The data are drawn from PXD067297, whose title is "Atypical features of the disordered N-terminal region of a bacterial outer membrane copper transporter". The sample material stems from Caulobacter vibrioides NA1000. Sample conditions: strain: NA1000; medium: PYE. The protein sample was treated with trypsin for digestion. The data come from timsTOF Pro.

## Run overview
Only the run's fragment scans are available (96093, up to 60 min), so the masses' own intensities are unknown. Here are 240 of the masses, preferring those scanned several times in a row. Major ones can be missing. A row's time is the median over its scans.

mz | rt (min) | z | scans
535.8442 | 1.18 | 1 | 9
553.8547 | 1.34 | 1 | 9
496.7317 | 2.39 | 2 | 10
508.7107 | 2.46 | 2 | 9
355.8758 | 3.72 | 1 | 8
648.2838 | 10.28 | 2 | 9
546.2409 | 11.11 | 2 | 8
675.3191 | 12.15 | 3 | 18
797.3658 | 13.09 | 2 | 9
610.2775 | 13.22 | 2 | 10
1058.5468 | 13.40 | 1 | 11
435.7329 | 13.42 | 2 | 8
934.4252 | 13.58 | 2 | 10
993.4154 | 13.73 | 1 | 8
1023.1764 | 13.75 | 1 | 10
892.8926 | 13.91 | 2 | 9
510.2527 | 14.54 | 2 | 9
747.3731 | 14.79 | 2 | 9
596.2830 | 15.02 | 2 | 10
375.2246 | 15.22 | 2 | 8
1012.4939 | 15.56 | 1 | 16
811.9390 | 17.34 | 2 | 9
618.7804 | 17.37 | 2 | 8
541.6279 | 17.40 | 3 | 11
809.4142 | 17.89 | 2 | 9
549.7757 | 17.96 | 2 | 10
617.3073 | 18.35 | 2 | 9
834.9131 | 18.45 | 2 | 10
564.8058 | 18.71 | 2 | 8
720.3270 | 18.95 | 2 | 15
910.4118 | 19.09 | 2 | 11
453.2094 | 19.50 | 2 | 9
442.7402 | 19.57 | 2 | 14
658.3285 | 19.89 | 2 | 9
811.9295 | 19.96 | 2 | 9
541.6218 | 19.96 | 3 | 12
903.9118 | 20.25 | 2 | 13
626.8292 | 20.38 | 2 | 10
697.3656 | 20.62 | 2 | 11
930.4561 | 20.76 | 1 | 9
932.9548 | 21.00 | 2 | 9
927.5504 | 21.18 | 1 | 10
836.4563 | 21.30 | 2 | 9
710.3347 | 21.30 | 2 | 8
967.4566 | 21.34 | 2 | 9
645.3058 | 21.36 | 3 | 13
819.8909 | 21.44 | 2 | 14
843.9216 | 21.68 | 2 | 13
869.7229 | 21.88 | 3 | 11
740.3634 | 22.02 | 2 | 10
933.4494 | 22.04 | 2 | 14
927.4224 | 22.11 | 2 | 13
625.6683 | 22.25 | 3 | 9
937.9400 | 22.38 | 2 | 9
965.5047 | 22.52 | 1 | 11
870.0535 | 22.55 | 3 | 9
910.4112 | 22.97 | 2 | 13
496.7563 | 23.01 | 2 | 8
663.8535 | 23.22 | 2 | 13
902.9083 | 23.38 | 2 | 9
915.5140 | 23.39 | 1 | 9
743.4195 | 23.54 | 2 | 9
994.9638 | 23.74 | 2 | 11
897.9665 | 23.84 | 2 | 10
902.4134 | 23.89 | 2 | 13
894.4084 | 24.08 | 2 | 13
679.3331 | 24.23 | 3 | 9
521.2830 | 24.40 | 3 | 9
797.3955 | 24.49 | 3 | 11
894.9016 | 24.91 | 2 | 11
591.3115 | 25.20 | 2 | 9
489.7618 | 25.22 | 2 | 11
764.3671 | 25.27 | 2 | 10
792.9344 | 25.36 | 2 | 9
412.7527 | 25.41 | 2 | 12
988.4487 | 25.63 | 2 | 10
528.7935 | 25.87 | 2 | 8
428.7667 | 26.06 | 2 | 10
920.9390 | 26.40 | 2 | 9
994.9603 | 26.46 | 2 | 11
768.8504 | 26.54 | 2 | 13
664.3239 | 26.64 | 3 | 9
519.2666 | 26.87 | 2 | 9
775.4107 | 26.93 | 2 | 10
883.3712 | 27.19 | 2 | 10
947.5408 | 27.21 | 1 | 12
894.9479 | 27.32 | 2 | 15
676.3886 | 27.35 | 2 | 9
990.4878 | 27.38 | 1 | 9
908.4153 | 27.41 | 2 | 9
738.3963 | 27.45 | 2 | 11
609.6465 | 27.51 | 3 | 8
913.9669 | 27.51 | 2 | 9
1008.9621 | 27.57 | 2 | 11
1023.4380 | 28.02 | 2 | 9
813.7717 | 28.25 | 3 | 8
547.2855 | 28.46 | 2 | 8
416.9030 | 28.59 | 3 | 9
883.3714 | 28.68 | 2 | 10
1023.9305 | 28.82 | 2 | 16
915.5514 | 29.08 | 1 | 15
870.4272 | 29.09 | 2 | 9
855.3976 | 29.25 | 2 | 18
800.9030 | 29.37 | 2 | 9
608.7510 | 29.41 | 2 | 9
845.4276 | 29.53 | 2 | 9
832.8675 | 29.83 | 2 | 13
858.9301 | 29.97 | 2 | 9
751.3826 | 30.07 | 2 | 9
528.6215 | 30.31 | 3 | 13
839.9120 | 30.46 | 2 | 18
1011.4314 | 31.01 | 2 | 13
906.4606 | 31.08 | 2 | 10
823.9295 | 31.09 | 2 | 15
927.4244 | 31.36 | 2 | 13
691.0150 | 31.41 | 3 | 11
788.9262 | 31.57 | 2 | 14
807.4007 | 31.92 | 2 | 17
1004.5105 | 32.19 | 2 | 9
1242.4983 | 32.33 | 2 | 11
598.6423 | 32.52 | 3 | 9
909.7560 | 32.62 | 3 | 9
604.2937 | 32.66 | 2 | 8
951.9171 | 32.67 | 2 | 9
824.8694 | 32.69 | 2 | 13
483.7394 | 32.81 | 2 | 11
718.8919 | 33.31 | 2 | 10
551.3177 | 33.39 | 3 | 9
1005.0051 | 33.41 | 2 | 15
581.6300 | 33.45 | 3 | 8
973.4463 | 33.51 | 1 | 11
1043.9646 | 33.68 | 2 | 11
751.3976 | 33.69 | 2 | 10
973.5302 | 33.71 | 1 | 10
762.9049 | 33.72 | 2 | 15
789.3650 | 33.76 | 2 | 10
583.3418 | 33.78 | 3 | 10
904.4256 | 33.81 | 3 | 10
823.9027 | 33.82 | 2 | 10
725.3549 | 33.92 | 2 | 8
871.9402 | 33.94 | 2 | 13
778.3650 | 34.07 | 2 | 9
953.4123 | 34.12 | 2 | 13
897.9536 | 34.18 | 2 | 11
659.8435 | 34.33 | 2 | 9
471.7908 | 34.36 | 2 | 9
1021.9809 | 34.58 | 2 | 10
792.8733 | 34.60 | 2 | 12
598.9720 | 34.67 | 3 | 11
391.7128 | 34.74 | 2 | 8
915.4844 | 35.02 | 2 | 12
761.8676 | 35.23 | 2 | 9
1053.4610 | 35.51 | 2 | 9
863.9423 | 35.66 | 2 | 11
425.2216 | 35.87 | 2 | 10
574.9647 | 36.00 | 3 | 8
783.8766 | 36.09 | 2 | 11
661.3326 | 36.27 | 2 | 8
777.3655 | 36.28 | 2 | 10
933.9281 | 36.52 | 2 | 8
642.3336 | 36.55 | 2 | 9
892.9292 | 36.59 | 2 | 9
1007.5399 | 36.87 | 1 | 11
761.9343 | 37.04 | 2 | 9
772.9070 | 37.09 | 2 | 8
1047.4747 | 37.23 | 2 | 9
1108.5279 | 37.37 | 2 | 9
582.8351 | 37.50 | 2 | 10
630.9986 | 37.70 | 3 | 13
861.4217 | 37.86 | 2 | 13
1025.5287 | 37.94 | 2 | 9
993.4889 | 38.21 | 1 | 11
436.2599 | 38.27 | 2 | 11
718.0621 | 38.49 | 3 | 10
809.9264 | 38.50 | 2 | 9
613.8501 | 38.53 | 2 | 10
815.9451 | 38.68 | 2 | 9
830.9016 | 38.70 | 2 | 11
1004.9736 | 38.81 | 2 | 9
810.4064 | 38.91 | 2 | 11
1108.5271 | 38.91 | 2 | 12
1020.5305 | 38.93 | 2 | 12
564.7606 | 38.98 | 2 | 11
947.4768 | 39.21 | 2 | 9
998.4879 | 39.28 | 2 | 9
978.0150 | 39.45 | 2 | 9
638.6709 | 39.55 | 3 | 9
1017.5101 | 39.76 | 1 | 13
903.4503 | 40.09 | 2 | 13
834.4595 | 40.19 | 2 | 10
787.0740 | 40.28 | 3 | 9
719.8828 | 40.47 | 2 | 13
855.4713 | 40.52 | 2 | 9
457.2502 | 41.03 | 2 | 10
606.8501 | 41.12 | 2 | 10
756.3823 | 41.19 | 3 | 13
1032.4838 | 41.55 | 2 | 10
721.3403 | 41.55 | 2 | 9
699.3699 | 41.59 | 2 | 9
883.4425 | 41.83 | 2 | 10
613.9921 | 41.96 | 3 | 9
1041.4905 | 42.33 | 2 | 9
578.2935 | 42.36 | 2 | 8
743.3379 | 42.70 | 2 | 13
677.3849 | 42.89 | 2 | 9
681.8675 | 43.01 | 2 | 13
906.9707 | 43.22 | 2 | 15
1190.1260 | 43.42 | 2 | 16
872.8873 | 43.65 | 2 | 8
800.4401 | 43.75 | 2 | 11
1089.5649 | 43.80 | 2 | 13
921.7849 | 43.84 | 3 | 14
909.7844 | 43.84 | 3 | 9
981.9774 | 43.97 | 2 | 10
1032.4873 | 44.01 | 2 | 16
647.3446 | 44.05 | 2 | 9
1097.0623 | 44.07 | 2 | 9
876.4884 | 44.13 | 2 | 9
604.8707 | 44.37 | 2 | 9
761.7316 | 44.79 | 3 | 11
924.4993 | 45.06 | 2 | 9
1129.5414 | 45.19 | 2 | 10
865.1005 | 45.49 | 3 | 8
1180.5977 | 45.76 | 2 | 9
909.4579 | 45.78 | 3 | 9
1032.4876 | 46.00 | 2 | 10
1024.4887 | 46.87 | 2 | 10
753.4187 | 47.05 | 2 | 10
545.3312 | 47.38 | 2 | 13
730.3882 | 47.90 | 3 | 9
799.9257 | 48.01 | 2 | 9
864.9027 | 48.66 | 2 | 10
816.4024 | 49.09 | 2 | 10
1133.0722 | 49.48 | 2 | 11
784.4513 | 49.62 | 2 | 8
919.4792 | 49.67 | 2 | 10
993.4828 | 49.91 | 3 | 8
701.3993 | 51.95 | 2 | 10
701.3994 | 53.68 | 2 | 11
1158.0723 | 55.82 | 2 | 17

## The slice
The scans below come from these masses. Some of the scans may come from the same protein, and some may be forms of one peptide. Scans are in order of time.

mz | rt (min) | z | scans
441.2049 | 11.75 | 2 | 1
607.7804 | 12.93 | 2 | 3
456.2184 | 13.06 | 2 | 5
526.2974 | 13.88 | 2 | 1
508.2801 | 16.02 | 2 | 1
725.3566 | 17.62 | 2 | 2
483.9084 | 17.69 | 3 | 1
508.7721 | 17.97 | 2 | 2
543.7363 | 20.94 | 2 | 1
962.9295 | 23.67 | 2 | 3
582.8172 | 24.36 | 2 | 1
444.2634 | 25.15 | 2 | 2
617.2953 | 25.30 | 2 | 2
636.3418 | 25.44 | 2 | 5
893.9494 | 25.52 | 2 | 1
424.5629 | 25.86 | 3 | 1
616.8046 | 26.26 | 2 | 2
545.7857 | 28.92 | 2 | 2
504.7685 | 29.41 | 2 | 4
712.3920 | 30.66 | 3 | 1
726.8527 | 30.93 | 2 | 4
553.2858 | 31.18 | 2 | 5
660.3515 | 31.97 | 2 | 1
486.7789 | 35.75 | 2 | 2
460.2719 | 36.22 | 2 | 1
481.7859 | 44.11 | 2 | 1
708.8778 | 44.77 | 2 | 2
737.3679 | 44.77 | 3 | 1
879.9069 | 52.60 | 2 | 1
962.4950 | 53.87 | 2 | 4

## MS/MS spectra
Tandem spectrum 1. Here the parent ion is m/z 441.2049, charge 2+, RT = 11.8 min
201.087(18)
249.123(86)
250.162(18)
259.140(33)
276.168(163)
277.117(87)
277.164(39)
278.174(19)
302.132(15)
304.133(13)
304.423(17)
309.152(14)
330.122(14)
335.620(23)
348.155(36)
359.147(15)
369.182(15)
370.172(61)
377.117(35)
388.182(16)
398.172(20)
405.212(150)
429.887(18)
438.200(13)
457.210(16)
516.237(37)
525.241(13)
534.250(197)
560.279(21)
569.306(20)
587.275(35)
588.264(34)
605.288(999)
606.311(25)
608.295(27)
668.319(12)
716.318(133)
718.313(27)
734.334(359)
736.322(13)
Interpretation: FEAEETR - secure
Peak labels:
201.087(18) [int(EA)]
249.123(86) [a2]
250.162(18) [?]
259.140(33) [y2-NH3]
276.168(163) [y2]
277.117(87) [b2]
277.164(39) [?]
278.174(19) [?]
302.132(15) [?]
304.133(13) [?]
304.423(17) [?]
309.152(14) [?]
330.122(14) [?]
335.620(23) [?]
348.155(36) [b3]
359.147(15) [?]
369.182(15) [?]
370.172(61) [?]
377.117(35) [?]
388.182(16) [y3-NH3]
398.172(20) [?]
405.212(150) [y3]
429.887(18) [?]
438.200(13) [?]
457.210(16) [?]
516.237(37) [y4-H2O]
525.241(13) [?]
534.250(197) [y4]
560.279(21) [?]
569.306(20) [?]
587.275(35) [y5-H2O]
588.264(34) [y5-NH3]
605.288(999) [y5]
606.311(25) [?]
608.295(27) [?]
668.319(12) [?]
716.318(133) [y6-H2O]
718.313(27) [?]
734.334(359) [y6]
736.322(13) [?]

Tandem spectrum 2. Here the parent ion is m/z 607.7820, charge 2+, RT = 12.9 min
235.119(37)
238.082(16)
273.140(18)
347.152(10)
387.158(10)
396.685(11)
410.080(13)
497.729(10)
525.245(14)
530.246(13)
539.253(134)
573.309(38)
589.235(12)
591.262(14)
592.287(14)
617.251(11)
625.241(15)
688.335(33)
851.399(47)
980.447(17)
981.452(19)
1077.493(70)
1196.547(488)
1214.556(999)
Interpretation: HPEYDVGAGGGR - probable
Peak labels:
235.119(37) [b2]
238.082(16) [?]
273.140(18) [?]
347.152(10) [?]
387.158(10) [?]
396.685(11) [?]
410.080(13) [?]
497.729(10) [?]
525.245(14) [?]
530.246(13) [y11-H2O++]
539.253(134) [y11++]
573.309(38) [y7]
589.235(12) [?]
591.262(14) [?]
592.287(14) [?]
617.251(11) [?]
625.241(15) [?]
688.335(33) [y8]
851.399(47) [y9]
980.447(17) [y10]
981.452(19) [y10 iso1]
1077.493(70) [y11]
1196.547(488) [?]
1214.556(999) [p]

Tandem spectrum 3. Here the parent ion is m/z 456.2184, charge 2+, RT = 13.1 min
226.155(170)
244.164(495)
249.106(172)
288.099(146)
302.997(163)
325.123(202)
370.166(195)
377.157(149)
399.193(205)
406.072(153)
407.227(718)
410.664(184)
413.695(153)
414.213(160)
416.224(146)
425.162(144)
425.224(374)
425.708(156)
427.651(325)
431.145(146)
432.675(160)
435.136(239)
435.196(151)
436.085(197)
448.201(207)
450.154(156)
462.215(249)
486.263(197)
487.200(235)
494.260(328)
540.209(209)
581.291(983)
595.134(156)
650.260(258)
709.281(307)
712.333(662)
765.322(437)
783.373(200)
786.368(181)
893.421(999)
Interpretation: QAMSSYPK - secure
Peak labels:
226.155(170) [y2-H2O]
244.164(495) [y2]
249.106(172) [?]
288.099(146) [?]
302.997(163) [?]
325.123(202) [?]
370.166(195) [?]
377.157(149) [?]
399.193(205) [?]
406.072(153) [?]
407.227(718) [y3]
410.664(184) [?]
413.695(153) [?]
414.213(160) [?]
416.224(146) [?]
425.162(144) [?]
425.224(374) [?]
425.708(156) [?]
427.651(325) [?]
431.145(146) [?]
432.675(160) [?]
435.136(239) [?]
435.196(151) [?]
436.085(197) [?]
448.201(207) [?]
450.154(156) [?]
462.215(249) [?]
486.263(197) [?]
487.200(235) [b5-H2O]
494.260(328) [y4]
540.209(209) [?]
581.291(983) [y5]
595.134(156) [?]
650.260(258) [b6-H2O]
709.281(307) [?]
712.333(662) [y6]
765.322(437) [b7]
783.373(200) [y7]
786.368(181) [?]
893.421(999) [?]

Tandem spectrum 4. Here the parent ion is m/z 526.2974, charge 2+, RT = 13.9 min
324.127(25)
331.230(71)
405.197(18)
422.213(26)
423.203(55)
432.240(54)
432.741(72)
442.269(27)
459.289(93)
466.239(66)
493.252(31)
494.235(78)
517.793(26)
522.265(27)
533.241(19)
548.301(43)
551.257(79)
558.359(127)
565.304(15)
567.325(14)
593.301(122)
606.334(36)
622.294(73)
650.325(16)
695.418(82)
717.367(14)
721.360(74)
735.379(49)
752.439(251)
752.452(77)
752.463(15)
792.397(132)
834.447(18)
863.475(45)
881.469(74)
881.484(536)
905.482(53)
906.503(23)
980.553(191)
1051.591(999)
Interpretation: AVEGHVQALK - secure
Peak labels:
324.127(25) [int(EGH)]
331.230(71) [y3]
405.197(18) [?]
422.213(26) [int(GHVQ)]
423.203(55) [?]
432.240(54) [y8-H2O++]
432.741(72) [?]
442.269(27) [y4-NH3]
459.289(93) [y4]
466.239(66) [a5]
493.252(31) [?]
494.235(78) [b5]
517.793(26) [?]
522.265(27) [?]
533.241(19) [?]
548.301(43) [?]
551.257(79) [?]
558.359(127) [y5]
565.304(15) [a6]
567.325(14) [?]
593.301(122) [b6]
606.334(36) [?]
622.294(73) [?]
650.325(16) [?]
695.418(82) [y6]
717.367(14) [?]
721.360(74) [b7]
735.379(49) [?]
752.439(251) [y7]
752.452(77) [?]
752.463(15) [?]
792.397(132) [b8]
834.447(18) [?]
863.475(45) [y8-H2O]
881.469(74) [?]
881.484(536) [y8]
905.482(53) [b9]
906.503(23) [?]
980.553(191) [y9]
1051.591(999) [p]

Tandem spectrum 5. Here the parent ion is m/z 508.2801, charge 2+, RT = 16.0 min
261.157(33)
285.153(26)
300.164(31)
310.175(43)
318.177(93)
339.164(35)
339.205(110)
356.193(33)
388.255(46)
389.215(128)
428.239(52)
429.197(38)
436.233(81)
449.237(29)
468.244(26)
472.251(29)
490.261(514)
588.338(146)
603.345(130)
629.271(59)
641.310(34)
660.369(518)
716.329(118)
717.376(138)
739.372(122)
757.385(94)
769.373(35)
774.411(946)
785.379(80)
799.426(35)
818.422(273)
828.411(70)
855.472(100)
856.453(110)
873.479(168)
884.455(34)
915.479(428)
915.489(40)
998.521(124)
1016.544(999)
Interpretation: AAVNGLTAGGGK - secure
Peak labels:
261.157(33) [y3]
285.153(26) [?]
300.164(31) [y4-H2O]
310.175(43) [?]
318.177(93) [y4]
339.164(35) [b4-NH3]
339.205(110) [?]
356.193(33) [b4]
388.255(46) [?]
389.215(128) [y5]
428.239(52) [y10-H2O++]
429.197(38) [?]
436.233(81) [?]
449.237(29) [?]
468.244(26) [?]
472.251(29) [y6-H2O]
490.261(514) [y6]
588.338(146) [?]
603.345(130) [y7]
629.271(59) [?]
641.310(34) [?]
660.369(518) [y8]
716.329(118) [?]
717.376(138) [?]
739.372(122) [?]
757.385(94) [y9-NH3]
769.373(35) [?]
774.411(946) [y9]
785.379(80) [?]
799.426(35) [?]
818.422(273) [?]
828.411(70) [?]
855.472(100) [y10-H2O]
856.453(110) [y10-NH3]
873.479(168) [y10]
884.455(34) [?]
915.479(428) [?]
915.489(40) [?]
998.521(124) [?]
1016.544(999) [?]

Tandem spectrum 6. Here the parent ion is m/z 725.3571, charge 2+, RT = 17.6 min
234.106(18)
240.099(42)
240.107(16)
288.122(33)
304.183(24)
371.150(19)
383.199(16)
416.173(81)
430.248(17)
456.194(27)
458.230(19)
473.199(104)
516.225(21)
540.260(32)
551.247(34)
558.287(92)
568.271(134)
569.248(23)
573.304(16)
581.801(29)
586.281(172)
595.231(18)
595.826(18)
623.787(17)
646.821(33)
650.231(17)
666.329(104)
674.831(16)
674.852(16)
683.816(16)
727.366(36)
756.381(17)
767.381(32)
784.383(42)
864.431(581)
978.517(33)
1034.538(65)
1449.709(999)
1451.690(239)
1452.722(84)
Interpretation: TGEQGLPTPEGAHR - secure
Peak labels:
234.106(18) [?]
240.099(42) [?]
240.107(16) [?]
288.122(33) [b3]
304.183(24) [?]
371.150(19) [?]
383.199(16) [?]
416.173(81) [b4]
430.248(17) [?]
456.194(27) [?]
458.230(19) [?]
473.199(104) [b5]
516.225(21) [?]
540.260(32) [?]
551.247(34) [?]
558.287(92) [a6]
568.271(134) [b6-H2O]
569.248(23) [b6-NH3]
573.304(16) [?]
581.801(29) [y11++]
586.281(172) [b6]
595.231(18) [?]
595.826(18) [?]
623.787(17) [?]
646.821(33) [?]
650.231(17) [?]
666.329(104) [y6]
674.831(16) [y13++]
674.852(16) [?]
683.816(16) [?]
727.366(36) [?]
756.381(17) [?]
767.381(32) [y7]
784.383(42) [b8]
864.431(581) [y8]
978.517(33) [?]
1034.538(65) [y10]
1449.709(999) [p]
1451.690(239) [?]
1452.722(84) [?]

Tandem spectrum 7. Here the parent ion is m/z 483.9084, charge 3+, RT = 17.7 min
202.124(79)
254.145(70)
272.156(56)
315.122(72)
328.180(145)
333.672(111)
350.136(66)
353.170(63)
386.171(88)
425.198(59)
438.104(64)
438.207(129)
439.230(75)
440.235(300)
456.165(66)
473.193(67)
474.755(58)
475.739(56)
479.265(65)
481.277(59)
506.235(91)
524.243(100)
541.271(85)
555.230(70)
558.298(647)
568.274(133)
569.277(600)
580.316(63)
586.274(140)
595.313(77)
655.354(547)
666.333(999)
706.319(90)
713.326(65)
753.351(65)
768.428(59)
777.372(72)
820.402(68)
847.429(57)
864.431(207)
Same neutral mass as scan 6, in a different charge state and at about the same time. Recurring here: scan 6's b5, b6, y6 and y8.
Interpretation: TGEQGLPTPEGAHR - probable
Peak labels:
202.124(79) [?]
254.145(70) [?]
272.156(56) [?]
315.122(72) [?]
328.180(145) [?]
333.672(111) [y6++]
350.136(66) [?]
353.170(63) [?]
386.171(88) [?]
425.198(59) [int(PTPE)]
438.104(64) [?]
438.207(129) [?]
439.230(75) [?]
440.235(300) [y4]
456.165(66) [b5-NH3]
473.193(67) [b5]
474.755(58) [?]
475.739(56) [?]
479.265(65) [?]
481.277(59) [?]
506.235(91) [?]
524.243(100) [?]
541.271(85) [?]
555.230(70) [?]
558.298(647) [?]
568.274(133) [b6-H2O]
569.277(600) [y5]
580.316(63) [?]
586.274(140) [b6]
595.313(77) [?]
655.354(547) [?]
666.333(999) [y6]
706.319(90) [?]
713.326(65) [?]
753.351(65) [?]
768.428(59) [?]
777.372(72) [?]
820.402(68) [?]
847.429(57) [?]
864.431(207) [y8]

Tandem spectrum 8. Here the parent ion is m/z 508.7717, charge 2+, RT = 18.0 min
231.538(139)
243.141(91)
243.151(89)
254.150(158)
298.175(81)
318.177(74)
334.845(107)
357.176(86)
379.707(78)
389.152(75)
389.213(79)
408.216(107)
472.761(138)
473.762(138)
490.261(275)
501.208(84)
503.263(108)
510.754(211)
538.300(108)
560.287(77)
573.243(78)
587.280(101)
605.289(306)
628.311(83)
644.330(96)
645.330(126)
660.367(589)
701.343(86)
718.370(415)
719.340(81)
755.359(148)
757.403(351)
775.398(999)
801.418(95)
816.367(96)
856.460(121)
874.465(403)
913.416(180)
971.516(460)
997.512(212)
Relative to scan 5, this peptide measures about 0.98 Da heavier. Shared peaks include that scan's y4, y5, y6 and y8. Moved by the same mass: scan 5's b4 to 357.176, y9 to 775.398, y10 to 874.465.
Interpretation: AAVN[+0.9840]GLTAGGGK - secure
Peak labels:
231.538(139) [?]
243.141(91) [?]
243.151(89) [?]
254.150(158) [?]
298.175(81) [?]
318.177(74) [y4]
334.845(107) [?]
357.176(86) [b4]
379.707(78) [?]
389.152(75) [?]
389.213(79) [y5]
408.216(107) [?]
472.761(138) [?]
473.762(138) [?]
490.261(275) [y6]
501.208(84) [?]
503.263(108) [?]
510.754(211) [?]
538.300(108) [?]
560.287(77) [?]
573.243(78) [?]
587.280(101) [?]
605.289(306) [?]
628.311(83) [?]
644.330(96) [?]
645.330(126) [?]
660.367(589) [y8]
701.343(86) [?]
718.370(415) [?]
719.340(81) [?]
755.359(148) [?]
757.403(351) [?]
775.398(999) [y9]
801.418(95) [?]
816.367(96) [?]
856.460(121) [y10-H2O]
874.465(403) [y10]
913.416(180) [?]
971.516(460) [?]
997.512(212) [?]

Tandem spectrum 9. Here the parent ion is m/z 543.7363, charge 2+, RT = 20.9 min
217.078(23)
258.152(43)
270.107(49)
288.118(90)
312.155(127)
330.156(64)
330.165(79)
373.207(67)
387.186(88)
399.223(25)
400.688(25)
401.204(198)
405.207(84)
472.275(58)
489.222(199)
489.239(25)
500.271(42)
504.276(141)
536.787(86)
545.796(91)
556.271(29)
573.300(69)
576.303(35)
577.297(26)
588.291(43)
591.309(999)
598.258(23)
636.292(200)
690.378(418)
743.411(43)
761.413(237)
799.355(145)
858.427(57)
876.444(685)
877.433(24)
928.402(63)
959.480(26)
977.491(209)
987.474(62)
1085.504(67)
Interpretation: ASEYFGPC[+57.0215]R - secure
Peak labels:
217.078(23) [?]
258.152(43) [?]
270.107(49) [b3-H2O]
288.118(90) [b3]
312.155(127) [?]
330.156(64) [?]
330.165(79) [?]
373.207(67) [?]
387.186(88) [?]
399.223(25) [?]
400.688(25) [?]
401.204(198) [?]
405.207(84) [?]
472.275(58) [?]
489.222(199) [y4]
489.239(25) [?]
500.271(42) [?]
504.276(141) [?]
536.787(86) [?]
545.796(91) [?]
556.271(29) [?]
573.300(69) [?]
576.303(35) [?]
577.297(26) [?]
588.291(43) [?]
591.309(999) [?]
598.258(23) [b5]
636.292(200) [y5]
690.378(418) [?]
743.411(43) [?]
761.413(237) [?]
799.355(145) [y6]
858.427(57) [?]
876.444(685) [?]
877.433(24) [?]
928.402(63) [y7]
959.480(26) [?]
977.491(209) [?]
987.474(62) [?]
1085.504(67) [?]

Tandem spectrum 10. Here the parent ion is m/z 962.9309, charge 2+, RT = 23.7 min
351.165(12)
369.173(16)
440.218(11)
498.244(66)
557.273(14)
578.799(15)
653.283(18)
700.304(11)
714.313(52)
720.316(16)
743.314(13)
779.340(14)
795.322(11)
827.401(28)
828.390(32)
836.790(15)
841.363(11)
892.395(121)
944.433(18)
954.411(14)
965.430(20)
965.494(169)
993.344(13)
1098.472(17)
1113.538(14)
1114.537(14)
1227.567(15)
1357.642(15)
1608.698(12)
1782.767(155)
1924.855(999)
Interpretation: AAPEAEEDGLDISEHGER - probable
Peak labels:
351.165(12) [b4-H2O]
369.173(16) [b4]
440.218(11) [b5]
498.244(66) [y4]
557.273(14) [?]
578.799(15) [?]
653.283(18) [?]
700.304(11) [?]
714.313(52) [y6]
720.316(16) [?]
743.314(13) [y13++]
779.340(14) [?]
795.322(11) [b8-H2O]
827.401(28) [y7]
828.390(32) [?]
836.790(15) [?]
841.363(11) [?]
892.395(121) [?]
944.433(18) [?]
954.411(14) [p-NH3++]
965.430(20) [b10-H2O]
965.494(169) [?]
993.344(13) [?]
1098.472(17) [b11]
1113.538(14) [?]
1114.537(14) [?]
1227.567(15) [y11]
1357.642(15) [?]
1608.698(12) [?]
1782.767(155) [y16]
1924.855(999) [p]

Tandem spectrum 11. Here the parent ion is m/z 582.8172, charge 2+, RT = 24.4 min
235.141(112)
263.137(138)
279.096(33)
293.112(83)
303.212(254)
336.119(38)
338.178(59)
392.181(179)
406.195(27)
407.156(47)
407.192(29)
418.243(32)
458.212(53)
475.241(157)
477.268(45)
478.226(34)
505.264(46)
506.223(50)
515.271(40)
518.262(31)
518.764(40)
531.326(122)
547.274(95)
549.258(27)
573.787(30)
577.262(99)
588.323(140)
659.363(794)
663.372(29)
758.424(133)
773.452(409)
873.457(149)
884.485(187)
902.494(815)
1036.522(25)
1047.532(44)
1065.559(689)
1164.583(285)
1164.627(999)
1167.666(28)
Interpretation: VYEIEIDKR - secure
Peak labels:
235.141(112) [a2]
263.137(138) [b2]
279.096(33) [?]
293.112(83) [int(YE)]
303.212(254) [y2]
336.119(38) [?]
338.178(59) [?]
392.181(179) [b3]
406.195(27) [int(YEI)]
407.156(47) [?]
407.192(29) [?]
418.243(32) [y3]
458.212(53) [?]
475.241(157) [?]
477.268(45) [a4]
478.226(34) [?]
505.264(46) [b4]
506.223(50) [?]
515.271(40) [?]
518.262(31) [?]
518.764(40) [?]
531.326(122) [y4]
547.274(95) [?]
549.258(27) [?]
573.787(30) [?]
577.262(99) [?]
588.323(140) [?]
659.363(794) [?]
663.372(29) [?]
758.424(133) [?]
773.452(409) [y6]
873.457(149) [?]
884.485(187) [y7-H2O]
902.494(815) [y7]
1036.522(25) [?]
1047.532(44) [?]
1065.559(689) [y8]
1164.583(285) [?]
1164.627(999) [p]
1167.666(28) [?]
Probable co-eluting peptide: AGYDVAIHYR, 2+, precursor 582.79. Ions: b4 407.156, y3 475.241, b5 506.223, b6 577.262, y4 588.323, y5 659.363, y7 873.457, y8 1036.522

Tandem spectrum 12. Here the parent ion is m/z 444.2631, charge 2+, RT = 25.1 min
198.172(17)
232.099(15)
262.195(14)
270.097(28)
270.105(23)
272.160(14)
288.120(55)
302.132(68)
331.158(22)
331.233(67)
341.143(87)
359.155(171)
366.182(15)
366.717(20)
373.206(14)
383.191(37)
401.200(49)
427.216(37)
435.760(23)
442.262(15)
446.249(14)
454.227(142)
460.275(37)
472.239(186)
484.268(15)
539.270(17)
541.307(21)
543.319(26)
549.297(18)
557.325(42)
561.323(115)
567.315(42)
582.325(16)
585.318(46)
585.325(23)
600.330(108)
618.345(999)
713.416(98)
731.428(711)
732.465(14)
Interpretation: GVLGTEAIK - secure
Peak labels:
198.172(17) [?]
232.099(15) [?]
262.195(14) [?]
270.097(28) [?]
270.105(23) [int(GTE-H2O)]
272.160(14) [y5-H2O++]
288.120(55) [int(GTE)]
302.132(68) [int(TEA)]
331.158(22) [?]
331.233(67) [y3]
341.143(87) [?]
359.155(171) [int(GTEA)]
366.182(15) [?]
366.717(20) [?]
373.206(14) [?]
383.191(37) [?]
401.200(49) [int(LGTE)]
427.216(37) [?]
435.760(23) [?]
442.262(15) [y4-H2O]
446.249(14) [?]
454.227(142) [?]
460.275(37) [y4]
472.239(186) [?]
484.268(15) [?]
539.270(17) [?]
541.307(21) [?]
543.319(26) [?]
549.297(18) [?]
557.325(42) [?]
561.323(115) [y5]
567.315(42) [?]
582.325(16) [?]
585.318(46) [?]
585.325(23) [?]
600.330(108) [y6-H2O]
618.345(999) [y6]
713.416(98) [y7-H2O]
731.428(711) [y7]
732.465(14) [?]

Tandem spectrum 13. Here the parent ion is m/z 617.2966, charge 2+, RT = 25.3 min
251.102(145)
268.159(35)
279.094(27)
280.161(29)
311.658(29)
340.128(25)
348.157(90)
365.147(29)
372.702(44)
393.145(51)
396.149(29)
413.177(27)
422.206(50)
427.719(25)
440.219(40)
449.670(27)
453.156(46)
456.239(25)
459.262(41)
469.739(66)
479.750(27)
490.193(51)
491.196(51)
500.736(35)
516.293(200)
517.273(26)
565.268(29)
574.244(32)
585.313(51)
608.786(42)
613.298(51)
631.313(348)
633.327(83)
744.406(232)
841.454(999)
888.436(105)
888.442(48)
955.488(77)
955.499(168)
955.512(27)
Interpretation: DYNPLN[+0.9840]GGVQR - secure
Peak labels:
251.102(145) [a2]
268.159(35) [?]
279.094(27) [b2]
280.161(29) [?]
311.658(29) [?]
340.128(25) [?]
348.157(90) [?]
365.147(29) [a3]
372.702(44) [y7++]
393.145(51) [b3]
396.149(29) [?]
413.177(27) [?]
422.206(50) [?]
427.719(25) [?]
440.219(40) [?]
449.670(27) [?]
453.156(46) [?]
456.239(25) [?]
459.262(41) [y4]
469.739(66) [y9-NH3++]
479.750(27) [?]
490.193(51) [b4]
491.196(51) [?]
500.736(35) [?]
516.293(200) [y5]
517.273(26) [?]
565.268(29) [?]
574.244(32) [?]
585.313(51) [?]
608.786(42) [p-NH3++]
613.298(51) [?]
631.313(348) [y6]
633.327(83) [?]
744.406(232) [y7]
841.454(999) [y8]
888.436(105) [?]
888.442(48) [?]
955.488(77) [?]
955.499(168) [y9]
955.512(27) [?]

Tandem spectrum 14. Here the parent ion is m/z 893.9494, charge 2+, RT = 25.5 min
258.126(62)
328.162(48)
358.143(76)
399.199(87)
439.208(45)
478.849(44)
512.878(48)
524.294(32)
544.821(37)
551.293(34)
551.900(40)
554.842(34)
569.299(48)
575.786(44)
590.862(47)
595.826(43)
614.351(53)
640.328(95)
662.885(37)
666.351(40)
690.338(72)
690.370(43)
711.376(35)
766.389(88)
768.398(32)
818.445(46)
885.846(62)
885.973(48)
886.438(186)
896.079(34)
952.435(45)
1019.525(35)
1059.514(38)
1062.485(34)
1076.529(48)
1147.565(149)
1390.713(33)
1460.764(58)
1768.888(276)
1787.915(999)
Interpretation: QQAAGIAAGNSKPWMTR - secure
Peak labels:
258.126(62) [?]
328.162(48) [b3]
358.143(76) [?]
399.199(87) [b4]
439.208(45) [?]
478.849(44) [?]
512.878(48) [?]
524.294(32) [?]
544.821(37) [?]
551.293(34) [b6-H2O]
551.900(40) [?]
554.842(34) [?]
569.299(48) [b6]
575.786(44) [?]
590.862(47) [?]
595.826(43) [?]
614.351(53) [?]
640.328(95) [?]
662.885(37) [?]
666.351(40) [y12++]
690.338(72) [y5]
690.370(43) [?]
711.376(35) [b8]
766.389(88) [?]
768.398(32) [b9]
818.445(46) [y6]
885.846(62) [?]
885.973(48) [?]
886.438(186) [?]
896.079(34) [?]
952.435(45) [b11-NH3]
1019.525(35) [?]
1059.514(38) [y9-NH3]
1062.485(34) [?]
1076.529(48) [y9]
1147.565(149) [y10]
1390.713(33) [?]
1460.764(58) [?]
1768.888(276) [?]
1787.915(999) [?]

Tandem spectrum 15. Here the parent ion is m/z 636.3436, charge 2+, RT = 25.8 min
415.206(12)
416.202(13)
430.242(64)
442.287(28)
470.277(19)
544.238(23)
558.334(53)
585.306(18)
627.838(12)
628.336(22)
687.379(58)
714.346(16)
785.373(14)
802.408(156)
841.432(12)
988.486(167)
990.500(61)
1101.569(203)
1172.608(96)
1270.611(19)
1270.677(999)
Interpretation: VALWDEKPASR - secure
Peak labels:
415.206(12) [?]
416.202(13) [?]
430.242(64) [y4]
442.287(28) [?]
470.277(19) [b4]
544.238(23) [int(LWDE)]
558.334(53) [y5]
585.306(18) [b5]
627.838(12) [?]
628.336(22) [?]
687.379(58) [y6]
714.346(16) [b6]
785.373(14) [y7-NH3]
802.408(156) [y7]
841.432(12) [?]
988.486(167) [y8]
990.500(61) [?]
1101.569(203) [y9]
1172.608(96) [y10]
1270.611(19) [?]
1270.677(999) [?]

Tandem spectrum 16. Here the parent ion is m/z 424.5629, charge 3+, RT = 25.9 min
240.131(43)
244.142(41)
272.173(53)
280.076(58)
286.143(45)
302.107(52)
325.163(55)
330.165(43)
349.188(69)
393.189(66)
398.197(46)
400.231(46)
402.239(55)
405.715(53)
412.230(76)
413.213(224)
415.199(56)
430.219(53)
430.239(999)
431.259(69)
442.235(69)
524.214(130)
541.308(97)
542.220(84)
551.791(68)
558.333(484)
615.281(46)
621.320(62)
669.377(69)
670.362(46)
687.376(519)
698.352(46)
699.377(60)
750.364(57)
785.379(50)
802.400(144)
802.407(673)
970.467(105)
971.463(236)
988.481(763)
Same neutral mass as scan 15, in a different charge state and at about the same time. The peaks in common include scan 15's y4, y5, y6, y7 and y8.
Interpretation: VALWDEKPASR - secure
Peak labels:
240.131(43) [?]
244.142(41) [y2-H2O]
272.173(53) [?]
280.076(58) [?]
286.143(45) [?]
302.107(52) [?]
325.163(55) [?]
330.165(43) [y8+++]
349.188(69) [?]
393.189(66) [y7-NH3++]
398.197(46) [?]
400.231(46) [?]
402.239(55) [?]
405.715(53) [?]
412.230(76) [y4-H2O]
413.213(224) [y4-NH3]
415.199(56) [int(LWD)]
430.219(53) [?]
430.239(999) [y4]
431.259(69) [?]
442.235(69) [?]
524.214(130) [?]
541.308(97) [y5-NH3]
542.220(84) [?]
551.791(68) [?]
558.333(484) [y5]
615.281(46) [?]
621.320(62) [?]
669.377(69) [?]
670.362(46) [?]
687.376(519) [y6]
698.352(46) [?]
699.377(60) [?]
750.364(57) [?]
785.379(50) [y7-NH3]
802.400(144) [?]
802.407(673) [y7]
970.467(105) [y8-H2O]
971.463(236) [y8-NH3]
988.481(763) [y8]

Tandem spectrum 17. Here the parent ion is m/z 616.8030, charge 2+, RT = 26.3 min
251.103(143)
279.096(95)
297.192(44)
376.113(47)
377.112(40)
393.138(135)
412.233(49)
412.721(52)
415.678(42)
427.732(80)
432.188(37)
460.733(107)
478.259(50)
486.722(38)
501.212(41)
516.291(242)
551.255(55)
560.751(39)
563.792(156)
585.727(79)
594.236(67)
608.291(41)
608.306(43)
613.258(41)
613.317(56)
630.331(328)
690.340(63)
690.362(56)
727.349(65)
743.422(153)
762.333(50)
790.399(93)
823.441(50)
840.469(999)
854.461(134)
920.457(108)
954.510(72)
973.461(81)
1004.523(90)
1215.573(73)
Relative to scan 13, this peptide measures about 0.99 Da lighter. Recurring here: scan 13's b2, b3 and y5. Shifted by that mass: that scan's y6 to 630.331, y7 to 743.422, y8 to 840.469, y9 to 954.510.
Interpretation: DYNPLNGGVQR - secure
Peak labels:
251.103(143) [a2]
279.096(95) [b2]
297.192(44) [?]
376.113(47) [b3-NH3]
377.112(40) [?]
393.138(135) [b3]
412.233(49) [?]
412.721(52) [?]
415.678(42) [?]
427.732(80) [?]
432.188(37) [?]
460.733(107) [?]
478.259(50) [?]
486.722(38) [?]
501.212(41) [?]
516.291(242) [y5]
551.255(55) [?]
560.751(39) [?]
563.792(156) [?]
585.727(79) [?]
594.236(67) [?]
608.291(41) [p-NH3++]
608.306(43) [?]
613.258(41) [?]
613.317(56) [y6-NH3]
630.331(328) [y6]
690.340(63) [?]
690.362(56) [?]
727.349(65) [?]
743.422(153) [y7]
762.333(50) [?]
790.399(93) [?]
823.441(50) [y8-NH3]
840.469(999) [y8]
854.461(134) [?]
920.457(108) [?]
954.510(72) [y9]
973.461(81) [?]
1004.523(90) [?]
1215.573(73) [?]

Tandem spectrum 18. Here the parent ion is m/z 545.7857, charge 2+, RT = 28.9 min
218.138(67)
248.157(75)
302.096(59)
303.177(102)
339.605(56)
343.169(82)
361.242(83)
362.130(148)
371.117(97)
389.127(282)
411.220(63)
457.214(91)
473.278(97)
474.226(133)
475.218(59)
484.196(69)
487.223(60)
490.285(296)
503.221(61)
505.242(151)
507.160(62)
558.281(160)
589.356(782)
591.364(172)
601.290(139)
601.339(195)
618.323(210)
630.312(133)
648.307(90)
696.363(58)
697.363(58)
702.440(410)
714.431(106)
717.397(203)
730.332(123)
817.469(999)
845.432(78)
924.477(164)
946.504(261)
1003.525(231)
Interpretation: SGEDIVELTK - secure
Peak labels:
218.138(67) [?]
248.157(75) [y2]
302.096(59) [int(GED)]
303.177(102) [?]
339.605(56) [?]
343.169(82) [?]
361.242(83) [y3]
362.130(148) [?]
371.117(97) [b4-H2O]
389.127(282) [b4]
411.220(63) [?]
457.214(91) [?]
473.278(97) [?]
474.226(133) [?]
475.218(59) [?]
484.196(69) [b5-H2O]
487.223(60) [?]
490.285(296) [y4]
503.221(61) [?]
505.242(151) [?]
507.160(62) [?]
558.281(160) [?]
589.356(782) [y5]
591.364(172) [?]
601.290(139) [b6]
601.339(195) [?]
618.323(210) [?]
630.312(133) [?]
648.307(90) [?]
696.363(58) [?]
697.363(58) [?]
702.440(410) [y6]
714.431(106) [?]
717.397(203) [?]
730.332(123) [b7]
817.469(999) [y7]
845.432(78) [?]
924.477(164) [?]
946.504(261) [y8]
1003.525(231) [y9]

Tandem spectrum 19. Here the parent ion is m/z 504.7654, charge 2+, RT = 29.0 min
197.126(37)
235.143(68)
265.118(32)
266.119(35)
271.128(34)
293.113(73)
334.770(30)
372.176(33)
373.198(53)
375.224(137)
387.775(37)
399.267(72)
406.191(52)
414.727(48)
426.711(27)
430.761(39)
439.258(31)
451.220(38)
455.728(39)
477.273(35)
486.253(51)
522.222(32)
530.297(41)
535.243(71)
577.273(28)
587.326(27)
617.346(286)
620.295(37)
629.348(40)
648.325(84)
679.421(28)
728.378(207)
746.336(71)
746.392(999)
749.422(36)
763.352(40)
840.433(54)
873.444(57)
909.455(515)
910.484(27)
Relative to scan 11, this peptide measures about 156.10 Da lighter. Moved by the same mass: scan 11's y4 to 375.224 (y3 here), y6 to 617.346 (y5 here), y7 to 746.392 (y6 here), y8 to 909.455 (y7 here).
Interpretation: VYEIEIDK - secure
Peak labels:
197.126(37) [?]
235.143(68) [a2]
265.118(32) [int(YE-CO)]
266.119(35) [?]
271.128(34) [?]
293.113(73) [int(YE)]
334.770(30) [?]
372.176(33) [int(EIE)]
373.198(53) [?]
375.224(137) [y3]
387.775(37) [?]
399.267(72) [?]
406.191(52) [?]
414.727(48) [?]
426.711(27) [?]
430.761(39) [?]
439.258(31) [?]
451.220(38) [?]
455.728(39) [?]
477.273(35) [?]
486.253(51) [y4-H2O]
522.222(32) [?]
530.297(41) [?]
535.243(71) [int(YEIE)]
577.273(28) [?]
587.326(27) [?]
617.346(286) [y5]
620.295(37) [?]
629.348(40) [?]
648.325(84) [?]
679.421(28) [?]
728.378(207) [y6-H2O]
746.336(71) [?]
746.392(999) [y6]
749.422(36) [?]
763.352(40) [?]
840.433(54) [?]
873.444(57) [?]
909.455(515) [y7]
910.484(27) [?]

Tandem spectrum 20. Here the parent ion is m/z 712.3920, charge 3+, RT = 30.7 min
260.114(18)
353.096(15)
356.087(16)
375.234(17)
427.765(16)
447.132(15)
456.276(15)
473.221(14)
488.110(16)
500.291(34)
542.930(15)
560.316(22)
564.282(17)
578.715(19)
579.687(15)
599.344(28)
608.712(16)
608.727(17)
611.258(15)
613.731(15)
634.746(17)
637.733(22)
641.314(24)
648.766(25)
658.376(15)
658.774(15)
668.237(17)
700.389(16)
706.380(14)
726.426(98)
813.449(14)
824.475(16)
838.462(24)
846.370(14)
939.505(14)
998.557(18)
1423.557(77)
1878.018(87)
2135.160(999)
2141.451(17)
Interpretation: SGLTTHILDQASGKPAAGVGVR - probable
Peak labels:
260.114(18) [?]
353.096(15) [?]
356.087(16) [?]
375.234(17) [?]
427.765(16) [y9++]
447.132(15) [?]
456.276(15) [y10++]
473.221(14) [?]
488.110(16) [?]
500.291(34) [?]
542.930(15) [?]
560.316(22) [?]
564.282(17) [?]
578.715(19) [?]
579.687(15) [?]
599.344(28) [y13++]
608.712(16) [?]
608.727(17) [?]
611.258(15) [?]
613.731(15) [?]
634.746(17) [?]
637.733(22) [?]
641.314(24) [b13++]
648.766(25) [?]
658.376(15) [?]
658.774(15) [?]
668.237(17) [?]
700.389(16) [?]
706.380(14) [p-H2O+++]
726.426(98) [y8]
813.449(14) [?]
824.475(16) [?]
838.462(24) [y17++]
846.370(14) [?]
939.505(14) [y19++]
998.557(18) [y11]
1423.557(77) [?]
1878.018(87) [y19]
2135.160(999) [p]
2141.451(17) [?]

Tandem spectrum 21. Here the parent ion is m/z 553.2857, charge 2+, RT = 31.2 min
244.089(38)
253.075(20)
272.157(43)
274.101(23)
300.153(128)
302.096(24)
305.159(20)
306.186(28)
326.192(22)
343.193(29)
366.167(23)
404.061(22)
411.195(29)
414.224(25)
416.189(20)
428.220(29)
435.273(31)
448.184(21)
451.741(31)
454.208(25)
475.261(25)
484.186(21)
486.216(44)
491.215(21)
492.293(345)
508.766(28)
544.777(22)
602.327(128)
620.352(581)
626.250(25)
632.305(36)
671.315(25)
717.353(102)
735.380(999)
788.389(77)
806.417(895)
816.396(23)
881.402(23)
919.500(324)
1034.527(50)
Interpretation: ADLADQGFIR - secure
Peak labels:
244.089(38) [?]
253.075(20) [?]
272.157(43) [a3]
274.101(23) [?]
300.153(128) [b3]
302.096(24) [?]
305.159(20) [?]
306.186(28) [?]
326.192(22) [?]
343.193(29) [?]
366.167(23) [?]
404.061(22) [?]
411.195(29) [?]
414.224(25) [?]
416.189(20) [?]
428.220(29) [?]
435.273(31) [y3]
448.184(21) [int(DQGF)]
451.741(31) [y8-NH3++]
454.208(25) [?]
475.261(25) [y4-NH3]
484.186(21) [?]
486.216(44) [b5]
491.215(21) [?]
492.293(345) [y4]
508.766(28) [y9-H2O++]
544.777(22) [p-NH3++]
602.327(128) [?]
620.352(581) [y5]
626.250(25) [?]
632.305(36) [?]
671.315(25) [?]
717.353(102) [?]
735.380(999) [y6]
788.389(77) [?]
806.417(895) [y7]
816.396(23) [?]
881.402(23) [?]
919.500(324) [y8]
1034.527(50) [y9]

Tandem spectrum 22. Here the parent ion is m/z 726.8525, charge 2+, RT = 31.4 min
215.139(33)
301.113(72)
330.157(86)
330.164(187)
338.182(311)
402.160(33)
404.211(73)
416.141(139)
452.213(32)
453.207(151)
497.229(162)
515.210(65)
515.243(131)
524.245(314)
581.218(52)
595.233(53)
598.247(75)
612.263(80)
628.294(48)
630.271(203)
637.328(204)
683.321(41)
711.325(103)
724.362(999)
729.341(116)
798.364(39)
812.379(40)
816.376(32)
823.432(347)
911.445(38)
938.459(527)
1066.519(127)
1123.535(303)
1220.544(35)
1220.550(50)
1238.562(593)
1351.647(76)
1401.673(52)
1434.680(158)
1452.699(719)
Interpretation: TLDGQDVSLADYR - secure
Peak labels:
215.139(33) [b2]
301.113(72) [int(DGQ)]
330.157(86) [?]
330.164(187) [b3]
338.182(311) [y2]
402.160(33) [?]
404.211(73) [?]
416.141(139) [int(DGQD)]
452.213(32) [?]
453.207(151) [y3]
497.229(162) [b5-H2O]
515.210(65) [?]
515.243(131) [b5]
524.245(314) [y4]
581.218(52) [?]
595.233(53) [?]
598.247(75) [?]
612.263(80) [b6-H2O]
628.294(48) [?]
630.271(203) [b6]
637.328(204) [y5]
683.321(41) [?]
711.325(103) [b7-H2O]
724.362(999) [y6]
729.341(116) [b7]
798.364(39) [b8-H2O]
812.379(40) [?]
816.376(32) [b8]
823.432(347) [y7]
911.445(38) [b9-H2O]
938.459(527) [y8]
1066.519(127) [y9]
1123.535(303) [y10]
1220.544(35) [?]
1220.550(50) [y11-H2O]
1238.562(593) [y11]
1351.647(76) [y12]
1401.673(52) [?]
1434.680(158) [?]
1452.699(719) [p]

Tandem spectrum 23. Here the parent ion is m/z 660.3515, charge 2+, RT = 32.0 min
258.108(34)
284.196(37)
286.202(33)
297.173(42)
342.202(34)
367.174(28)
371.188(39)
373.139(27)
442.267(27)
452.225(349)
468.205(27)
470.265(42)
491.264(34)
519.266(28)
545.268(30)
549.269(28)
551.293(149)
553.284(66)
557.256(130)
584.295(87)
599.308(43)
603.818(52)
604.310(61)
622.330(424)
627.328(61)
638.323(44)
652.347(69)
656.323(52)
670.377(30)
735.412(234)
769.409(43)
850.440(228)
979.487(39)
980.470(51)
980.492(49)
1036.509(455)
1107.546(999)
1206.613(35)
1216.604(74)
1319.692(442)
Interpretation: LVAGEDLAVGGYR - secure
Peak labels:
258.108(34) [int(AGE)]
284.196(37) [b3]
286.202(33) [?]
297.173(42) [?]
342.202(34) [?]
367.174(28) [?]
371.188(39) [?]
373.139(27) [?]
442.267(27) [a5]
452.225(349) [y4]
468.205(27) [?]
470.265(42) [b5]
491.264(34) [?]
519.266(28) [?]
545.268(30) [y11-H2O++]
549.269(28) [?]
551.293(149) [y5]
553.284(66) [?]
557.256(130) [?]
584.295(87) [?]
599.308(43) [?]
603.818(52) [y12++]
604.310(61) [?]
622.330(424) [y6]
627.328(61) [?]
638.323(44) [?]
652.347(69) [?]
656.323(52) [?]
670.377(30) [?]
735.412(234) [y7]
769.409(43) [b8]
850.440(228) [y8]
979.487(39) [y9]
980.470(51) [?]
980.492(49) [?]
1036.509(455) [y10]
1107.546(999) [y11]
1206.613(35) [y12]
1216.604(74) [?]
1319.692(442) [p]

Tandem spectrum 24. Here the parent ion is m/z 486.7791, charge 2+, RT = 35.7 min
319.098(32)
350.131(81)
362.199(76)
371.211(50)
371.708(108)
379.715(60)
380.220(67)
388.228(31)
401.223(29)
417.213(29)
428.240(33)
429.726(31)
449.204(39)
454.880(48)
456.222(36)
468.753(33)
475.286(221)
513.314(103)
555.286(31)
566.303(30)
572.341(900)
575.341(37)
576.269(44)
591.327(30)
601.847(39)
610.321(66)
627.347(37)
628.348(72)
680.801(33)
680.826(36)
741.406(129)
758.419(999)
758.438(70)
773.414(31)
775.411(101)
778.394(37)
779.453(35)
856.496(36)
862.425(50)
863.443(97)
Interpretation: TIWPISAGK - secure
Peak labels:
319.098(32) [?]
350.131(81) [?]
362.199(76) [y4]
371.211(50) [?]
371.708(108) [?]
379.715(60) [y7++]
380.220(67) [?]
388.228(31) [?]
401.223(29) [b3]
417.213(29) [?]
428.240(33) [?]
429.726(31) [?]
449.204(39) [?]
454.880(48) [?]
456.222(36) [?]
468.753(33) [?]
475.286(221) [y5]
513.314(103) [?]
555.286(31) [?]
566.303(30) [?]
572.341(900) [y6]
575.341(37) [?]
576.269(44) [?]
591.327(30) [?]
601.847(39) [?]
610.321(66) [?]
627.347(37) [?]
628.348(72) [?]
680.801(33) [?]
680.826(36) [?]
741.406(129) [y7-NH3]
758.419(999) [y7]
758.438(70) [?]
773.414(31) [?]
775.411(101) [?]
778.394(37) [?]
779.453(35) [?]
856.496(36) [?]
862.425(50) [?]
863.443(97) [?]

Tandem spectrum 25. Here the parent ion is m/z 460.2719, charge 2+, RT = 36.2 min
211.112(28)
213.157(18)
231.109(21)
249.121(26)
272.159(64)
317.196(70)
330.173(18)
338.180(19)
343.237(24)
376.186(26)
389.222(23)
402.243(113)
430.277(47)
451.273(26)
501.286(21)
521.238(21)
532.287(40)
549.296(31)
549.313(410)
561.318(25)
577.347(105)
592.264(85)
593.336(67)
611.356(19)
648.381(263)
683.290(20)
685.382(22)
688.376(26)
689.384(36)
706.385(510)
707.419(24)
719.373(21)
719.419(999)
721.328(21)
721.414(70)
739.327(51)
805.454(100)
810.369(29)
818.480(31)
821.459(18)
Interpretation: TVAVFGLGR - secure
Peak labels:
211.112(28) [?]
213.157(18) [?]
231.109(21) [?]
249.121(26) [?]
272.159(64) [b3]
317.196(70) [?]
330.173(18) [?]
338.180(19) [?]
343.237(24) [?]
376.186(26) [?]
389.222(23) [?]
402.243(113) [y4]
430.277(47) [?]
451.273(26) [?]
501.286(21) [?]
521.238(21) [?]
532.287(40) [y5-NH3]
549.296(31) [?]
549.313(410) [y5]
561.318(25) [?]
577.347(105) [?]
592.264(85) [?]
593.336(67) [?]
611.356(19) [?]
648.381(263) [y6]
683.290(20) [?]
685.382(22) [?]
688.376(26) [?]
689.384(36) [?]
706.385(510) [?]
707.419(24) [?]
719.373(21) [?]
719.419(999) [y7]
721.328(21) [?]
721.414(70) [?]
739.327(51) [?]
805.454(100) [?]
810.369(29) [?]
818.480(31) [y8]
821.459(18) [?]
Probable co-eluting peptide: LVEFLAAR, 2+, precursor 459.77. Ions: b2 213.157, y4 430.277, y5 577.347, y6 706.385, y7 805.454

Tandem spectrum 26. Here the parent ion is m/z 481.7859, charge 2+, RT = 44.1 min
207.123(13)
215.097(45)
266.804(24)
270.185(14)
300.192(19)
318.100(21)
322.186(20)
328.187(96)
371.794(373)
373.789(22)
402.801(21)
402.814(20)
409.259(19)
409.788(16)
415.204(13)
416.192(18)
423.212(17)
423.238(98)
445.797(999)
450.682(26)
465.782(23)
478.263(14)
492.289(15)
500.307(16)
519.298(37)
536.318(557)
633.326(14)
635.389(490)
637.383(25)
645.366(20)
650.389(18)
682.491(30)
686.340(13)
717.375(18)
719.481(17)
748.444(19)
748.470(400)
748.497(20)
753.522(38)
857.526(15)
Interpretation: DVLVITFR - secure
Peak labels:
207.123(13) [?]
215.097(45) [?]
266.804(24) [?]
270.185(14) [?]
300.192(19) [a3]
318.100(21) [?]
322.186(20) [y2]
328.187(96) [b3]
371.794(373) [?]
373.789(22) [?]
402.801(21) [?]
402.814(20) [?]
409.259(19) [?]
409.788(16) [?]
415.204(13) [?]
416.192(18) [?]
423.212(17) [?]
423.238(98) [y3]
445.797(999) [?]
450.682(26) [?]
465.782(23) [?]
478.263(14) [?]
492.289(15) [?]
500.307(16) [?]
519.298(37) [y4-NH3]
536.318(557) [y4]
633.326(14) [?]
635.389(490) [y5]
637.383(25) [?]
645.366(20) [?]
650.389(18) [?]
682.491(30) [?]
686.340(13) [?]
717.375(18) [?]
719.481(17) [?]
748.444(19) [?]
748.470(400) [y6]
748.497(20) [?]
753.522(38) [?]
857.526(15) [?]

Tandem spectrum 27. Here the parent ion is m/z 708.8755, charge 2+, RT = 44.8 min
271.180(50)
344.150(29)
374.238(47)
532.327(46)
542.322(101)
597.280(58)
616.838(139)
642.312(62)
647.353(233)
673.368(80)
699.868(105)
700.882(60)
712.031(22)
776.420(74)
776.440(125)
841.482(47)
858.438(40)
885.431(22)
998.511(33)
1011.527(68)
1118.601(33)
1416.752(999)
Interpretation: AGGIDDLKDLFPR - secure
Peak labels:
271.180(50) [?]
344.150(29) [int(IDD)]
374.238(47) [?]
532.327(46) [y4]
542.322(101) [?]
597.280(58) [?]
616.838(139) [?]
642.312(62) [b7]
647.353(233) [y5]
673.368(80) [y12++]
699.868(105) [p-H2O++]
700.882(60) [?]
712.031(22) [?]
776.420(74) [?]
776.440(125) [?]
841.482(47) [?]
858.438(40) [?]
885.431(22) [b9]
998.511(33) [b10]
1011.527(68) [?]
1118.601(33) [y9]
1416.752(999) [p]

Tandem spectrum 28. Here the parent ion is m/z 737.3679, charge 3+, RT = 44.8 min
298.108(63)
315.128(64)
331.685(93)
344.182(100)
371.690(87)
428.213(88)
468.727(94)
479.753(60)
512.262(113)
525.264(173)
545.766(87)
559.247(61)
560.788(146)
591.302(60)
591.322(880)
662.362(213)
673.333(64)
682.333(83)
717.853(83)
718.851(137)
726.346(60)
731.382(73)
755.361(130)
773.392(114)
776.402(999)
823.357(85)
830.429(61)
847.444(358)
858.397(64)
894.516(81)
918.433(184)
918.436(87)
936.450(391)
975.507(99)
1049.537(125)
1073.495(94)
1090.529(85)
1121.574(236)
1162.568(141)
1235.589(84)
Interpretation: LPQADFTYLADQANAPYGVR - secure
Peak labels:
298.108(63) [?]
315.128(64) [int(QAD)]
331.685(93) [y6++]
344.182(100) [?]
371.690(87) [?]
428.213(88) [int(LADQ)]
468.727(94) [?]
479.753(60) [?]
512.262(113) [?]
525.264(173) [b5]
545.766(87) [y10++]
559.247(61) [int(PQADF)]
560.788(146) [?]
591.302(60) [?]
591.322(880) [y5]
662.362(213) [y6]
673.333(64) [?]
682.333(83) [?]
717.853(83) [?]
718.851(137) [?]
726.346(60) [?]
731.382(73) [?]
755.361(130) [b7-H2O]
773.392(114) [b7]
776.402(999) [y7]
823.357(85) [?]
830.429(61) [y8-NH3]
847.444(358) [y8]
858.397(64) [?]
894.516(81) [?]
918.433(184) [?]
918.436(87) [b8-H2O]
936.450(391) [b8]
975.507(99) [y9]
1049.537(125) [b9]
1073.495(94) [y10-NH3]
1090.529(85) [y10]
1121.574(236) [?]
1162.568(141) [?]
1235.589(84) [b11]

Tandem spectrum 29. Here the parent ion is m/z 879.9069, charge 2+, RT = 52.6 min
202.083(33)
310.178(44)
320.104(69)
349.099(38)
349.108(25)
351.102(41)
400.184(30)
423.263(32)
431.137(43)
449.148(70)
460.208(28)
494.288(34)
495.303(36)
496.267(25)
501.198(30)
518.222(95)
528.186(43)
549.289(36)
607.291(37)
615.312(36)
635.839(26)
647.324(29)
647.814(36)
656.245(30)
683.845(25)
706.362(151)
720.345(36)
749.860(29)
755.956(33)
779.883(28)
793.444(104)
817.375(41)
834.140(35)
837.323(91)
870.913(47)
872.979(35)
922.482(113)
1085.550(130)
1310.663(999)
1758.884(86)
Interpretation: C[+39.9949]GFTPQYEGLEALYK - favoured
Peak labels:
202.083(33) [?]
310.178(44) [y2]
320.104(69) [a3]
349.099(38) [?]
349.108(25) [?]
351.102(41) [?]
400.184(30) [?]
423.263(32) [y3]
431.137(43) [b4-H2O]
449.148(70) [b4]
460.208(28) [?]
494.288(34) [y4]
495.303(36) [?]
496.267(25) [?]
501.198(30) [?]
518.222(95) [int(PQYE)]
528.186(43) [b5-H2O]
549.289(36) [?]
607.291(37) [?]
615.312(36) [?]
635.839(26) [?]
647.324(29) [y11-NH3++]
647.814(36) [?]
656.245(30) [b6-H2O]
683.845(25) [?]
706.362(151) [y12++]
720.345(36) [?]
749.860(29) [?]
755.956(33) [?]
779.883(28) [y13++]
793.444(104) [y7]
817.375(41) [?]
834.140(35) [?]
837.323(91) [b7]
870.913(47) [p-H2O++]
872.979(35) [?]
922.482(113) [y8]
1085.550(130) [y9]
1310.663(999) [y11]
1758.884(86) [?]

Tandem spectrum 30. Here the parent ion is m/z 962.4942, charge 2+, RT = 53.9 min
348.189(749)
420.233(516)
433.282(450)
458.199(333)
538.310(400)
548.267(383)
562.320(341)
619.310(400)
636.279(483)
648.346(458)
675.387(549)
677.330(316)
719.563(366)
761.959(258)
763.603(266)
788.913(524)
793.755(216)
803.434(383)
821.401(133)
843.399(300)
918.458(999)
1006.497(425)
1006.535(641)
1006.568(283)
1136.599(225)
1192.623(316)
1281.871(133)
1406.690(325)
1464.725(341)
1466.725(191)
Interpretation: AYLIGEAAEPFSWTLAGK - uncertain
Peak labels:
348.189(749) [b3]
420.233(516) [?]
433.282(450) [?]
458.199(333) [?]
538.310(400) [?]
548.267(383) [?]
562.320(341) [?]
619.310(400) [?]
636.279(483) [?]
648.346(458) [?]
675.387(549) [y6]
677.330(316) [?]
719.563(366) [?]
761.959(258) [?]
763.603(266) [?]
788.913(524) [y15++]
793.755(216) [?]
803.434(383) [?]
821.401(133) [?]
843.399(300) [?]
918.458(999) [b9]
1006.497(425) [?]
1006.535(641) [y9]
1006.568(283) [?]
1136.599(225) [?]
1192.623(316) [?]
1281.871(133) [?]
1406.690(325) [y13]
1464.725(341) [?]
1466.725(191) [?]

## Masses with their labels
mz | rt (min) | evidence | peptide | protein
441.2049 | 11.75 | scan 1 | FEAEETR | Biofilm formation and stress response factor BsmA (A0A0H3CAW2)
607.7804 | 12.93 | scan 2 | HPEYDVGAGGGR | murI
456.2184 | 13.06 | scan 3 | QAMSSYPK | murD
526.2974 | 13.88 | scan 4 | AVEGHVQALK | murI
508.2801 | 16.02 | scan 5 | AAVNGLTAGGGK | murD
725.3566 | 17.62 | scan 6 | TGEQGLPTPEGAHR | Biofilm formation and stress response factor BsmA (A0A0H3CAW2)
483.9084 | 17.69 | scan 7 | TGEQGLPTPEGAHR | Biofilm formation and stress response factor BsmA (A0A0H3CAW2)
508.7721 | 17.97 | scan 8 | AAVN[+0.9840]GLTAGGGK | murD
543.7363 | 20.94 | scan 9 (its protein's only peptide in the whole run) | ASEYFGPC[+57.0215]R | cleB (rests on one peptide)
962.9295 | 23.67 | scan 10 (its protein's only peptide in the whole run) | AAPEAEEDGLDISEHGER | Ammonium transporter (A0A0H3C797) (rests on one peptide)
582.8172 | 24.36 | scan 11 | VYEIEIDKR | murI
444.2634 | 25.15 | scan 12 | GVLGTEAIK | Glutathione peroxidase (A0A0H3C8V1)
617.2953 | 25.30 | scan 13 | DYNPLN[+0.9840]GGVQR | Biofilm formation and stress response factor BsmA (A0A0H3CAW2)
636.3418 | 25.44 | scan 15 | VALWDEKPASR | murD
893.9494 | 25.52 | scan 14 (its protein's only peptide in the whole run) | QQAAGIAAGNSKPWMTR | Uncharacterized protein (A0A0H3C5D8) (rests on one peptide)
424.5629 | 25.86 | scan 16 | VALWDEKPASR | murD
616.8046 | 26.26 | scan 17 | DYNPLNGGVQR | Biofilm formation and stress response factor BsmA (A0A0H3CAW2)
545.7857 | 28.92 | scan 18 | SGEDIVELTK | murI
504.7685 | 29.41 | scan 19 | VYEIEIDK | murI
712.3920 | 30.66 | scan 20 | SGLTTHILDQASGKPAAGVGVR | CC_2620
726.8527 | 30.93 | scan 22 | TLDGQDVSLADYR | Glutathione peroxidase (A0A0H3C8V1)
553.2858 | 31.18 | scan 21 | ADLADQGFIR | Biofilm formation and stress response factor BsmA (A0A0H3CAW2)
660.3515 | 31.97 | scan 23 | LVAGEDLAVGGYR | CC_2620
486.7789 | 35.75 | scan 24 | TIWPISAGK | murD
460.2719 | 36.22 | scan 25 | TVAVFGLGR | murD
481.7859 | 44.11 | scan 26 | DVLVITFR | Biofilm formation and stress response factor BsmA (A0A0H3CAW2)
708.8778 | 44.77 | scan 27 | AGGIDDLKDLFPR | murD
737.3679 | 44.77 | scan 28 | LPQADFTYLADQANAPYGVR | murI
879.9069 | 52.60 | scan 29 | C[+39.9949]GFTPQYEGLEALYK (uncertain) | Glutathione peroxidase (A0A0H3C8V1), if the peptide is right
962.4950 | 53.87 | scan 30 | AYLIGEAAEPFSWTLAGK (uncertain) | murD, if the peptide is right

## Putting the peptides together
- Scans 1, 6, 7, 13, 17, 21 and 26: 5 peptides of Biofilm formation and stress response factor BsmA (CCNA_03153, A0A0H3CAW2). These scans cover residues 5-21, 82-92, 142-155 and 224-231 of its 236 residues.
- Scans 2, 4, 11, 18, 19 and 28: 6 peptides of Glutamate racemase (murI, A0A0H3CCL4). These scans cover residues 22-51, 144-152, 182-191 and 243-254 of its 282 residues.
- Scans 3, 5, 8, 15, 16, 24, 25 and 27: 6 peptides of UDP-N-acetylmuramoylalanine--D-glutamate ligase (murD, B8H096). These scans cover residues 11-19, 35-45, 246-254, 352-359, 370-382 and 456-467 of its 471 residues. Scan 30 may belong here too.
- Scans 12 and 22: 2 peptides of Glutathione peroxidase (CCNA_01804, A0A0H3C8V1). These scans cover residues 12-24 and 117-125 of its 160 residues. Scan 29 may belong here too.
- Scans 20 and 23: 2 peptides of 5-hydroxyisourate hydrolase (CC_2620, Q9A545). These scans cover residues 2-23 and 48-60 of its 115 residues.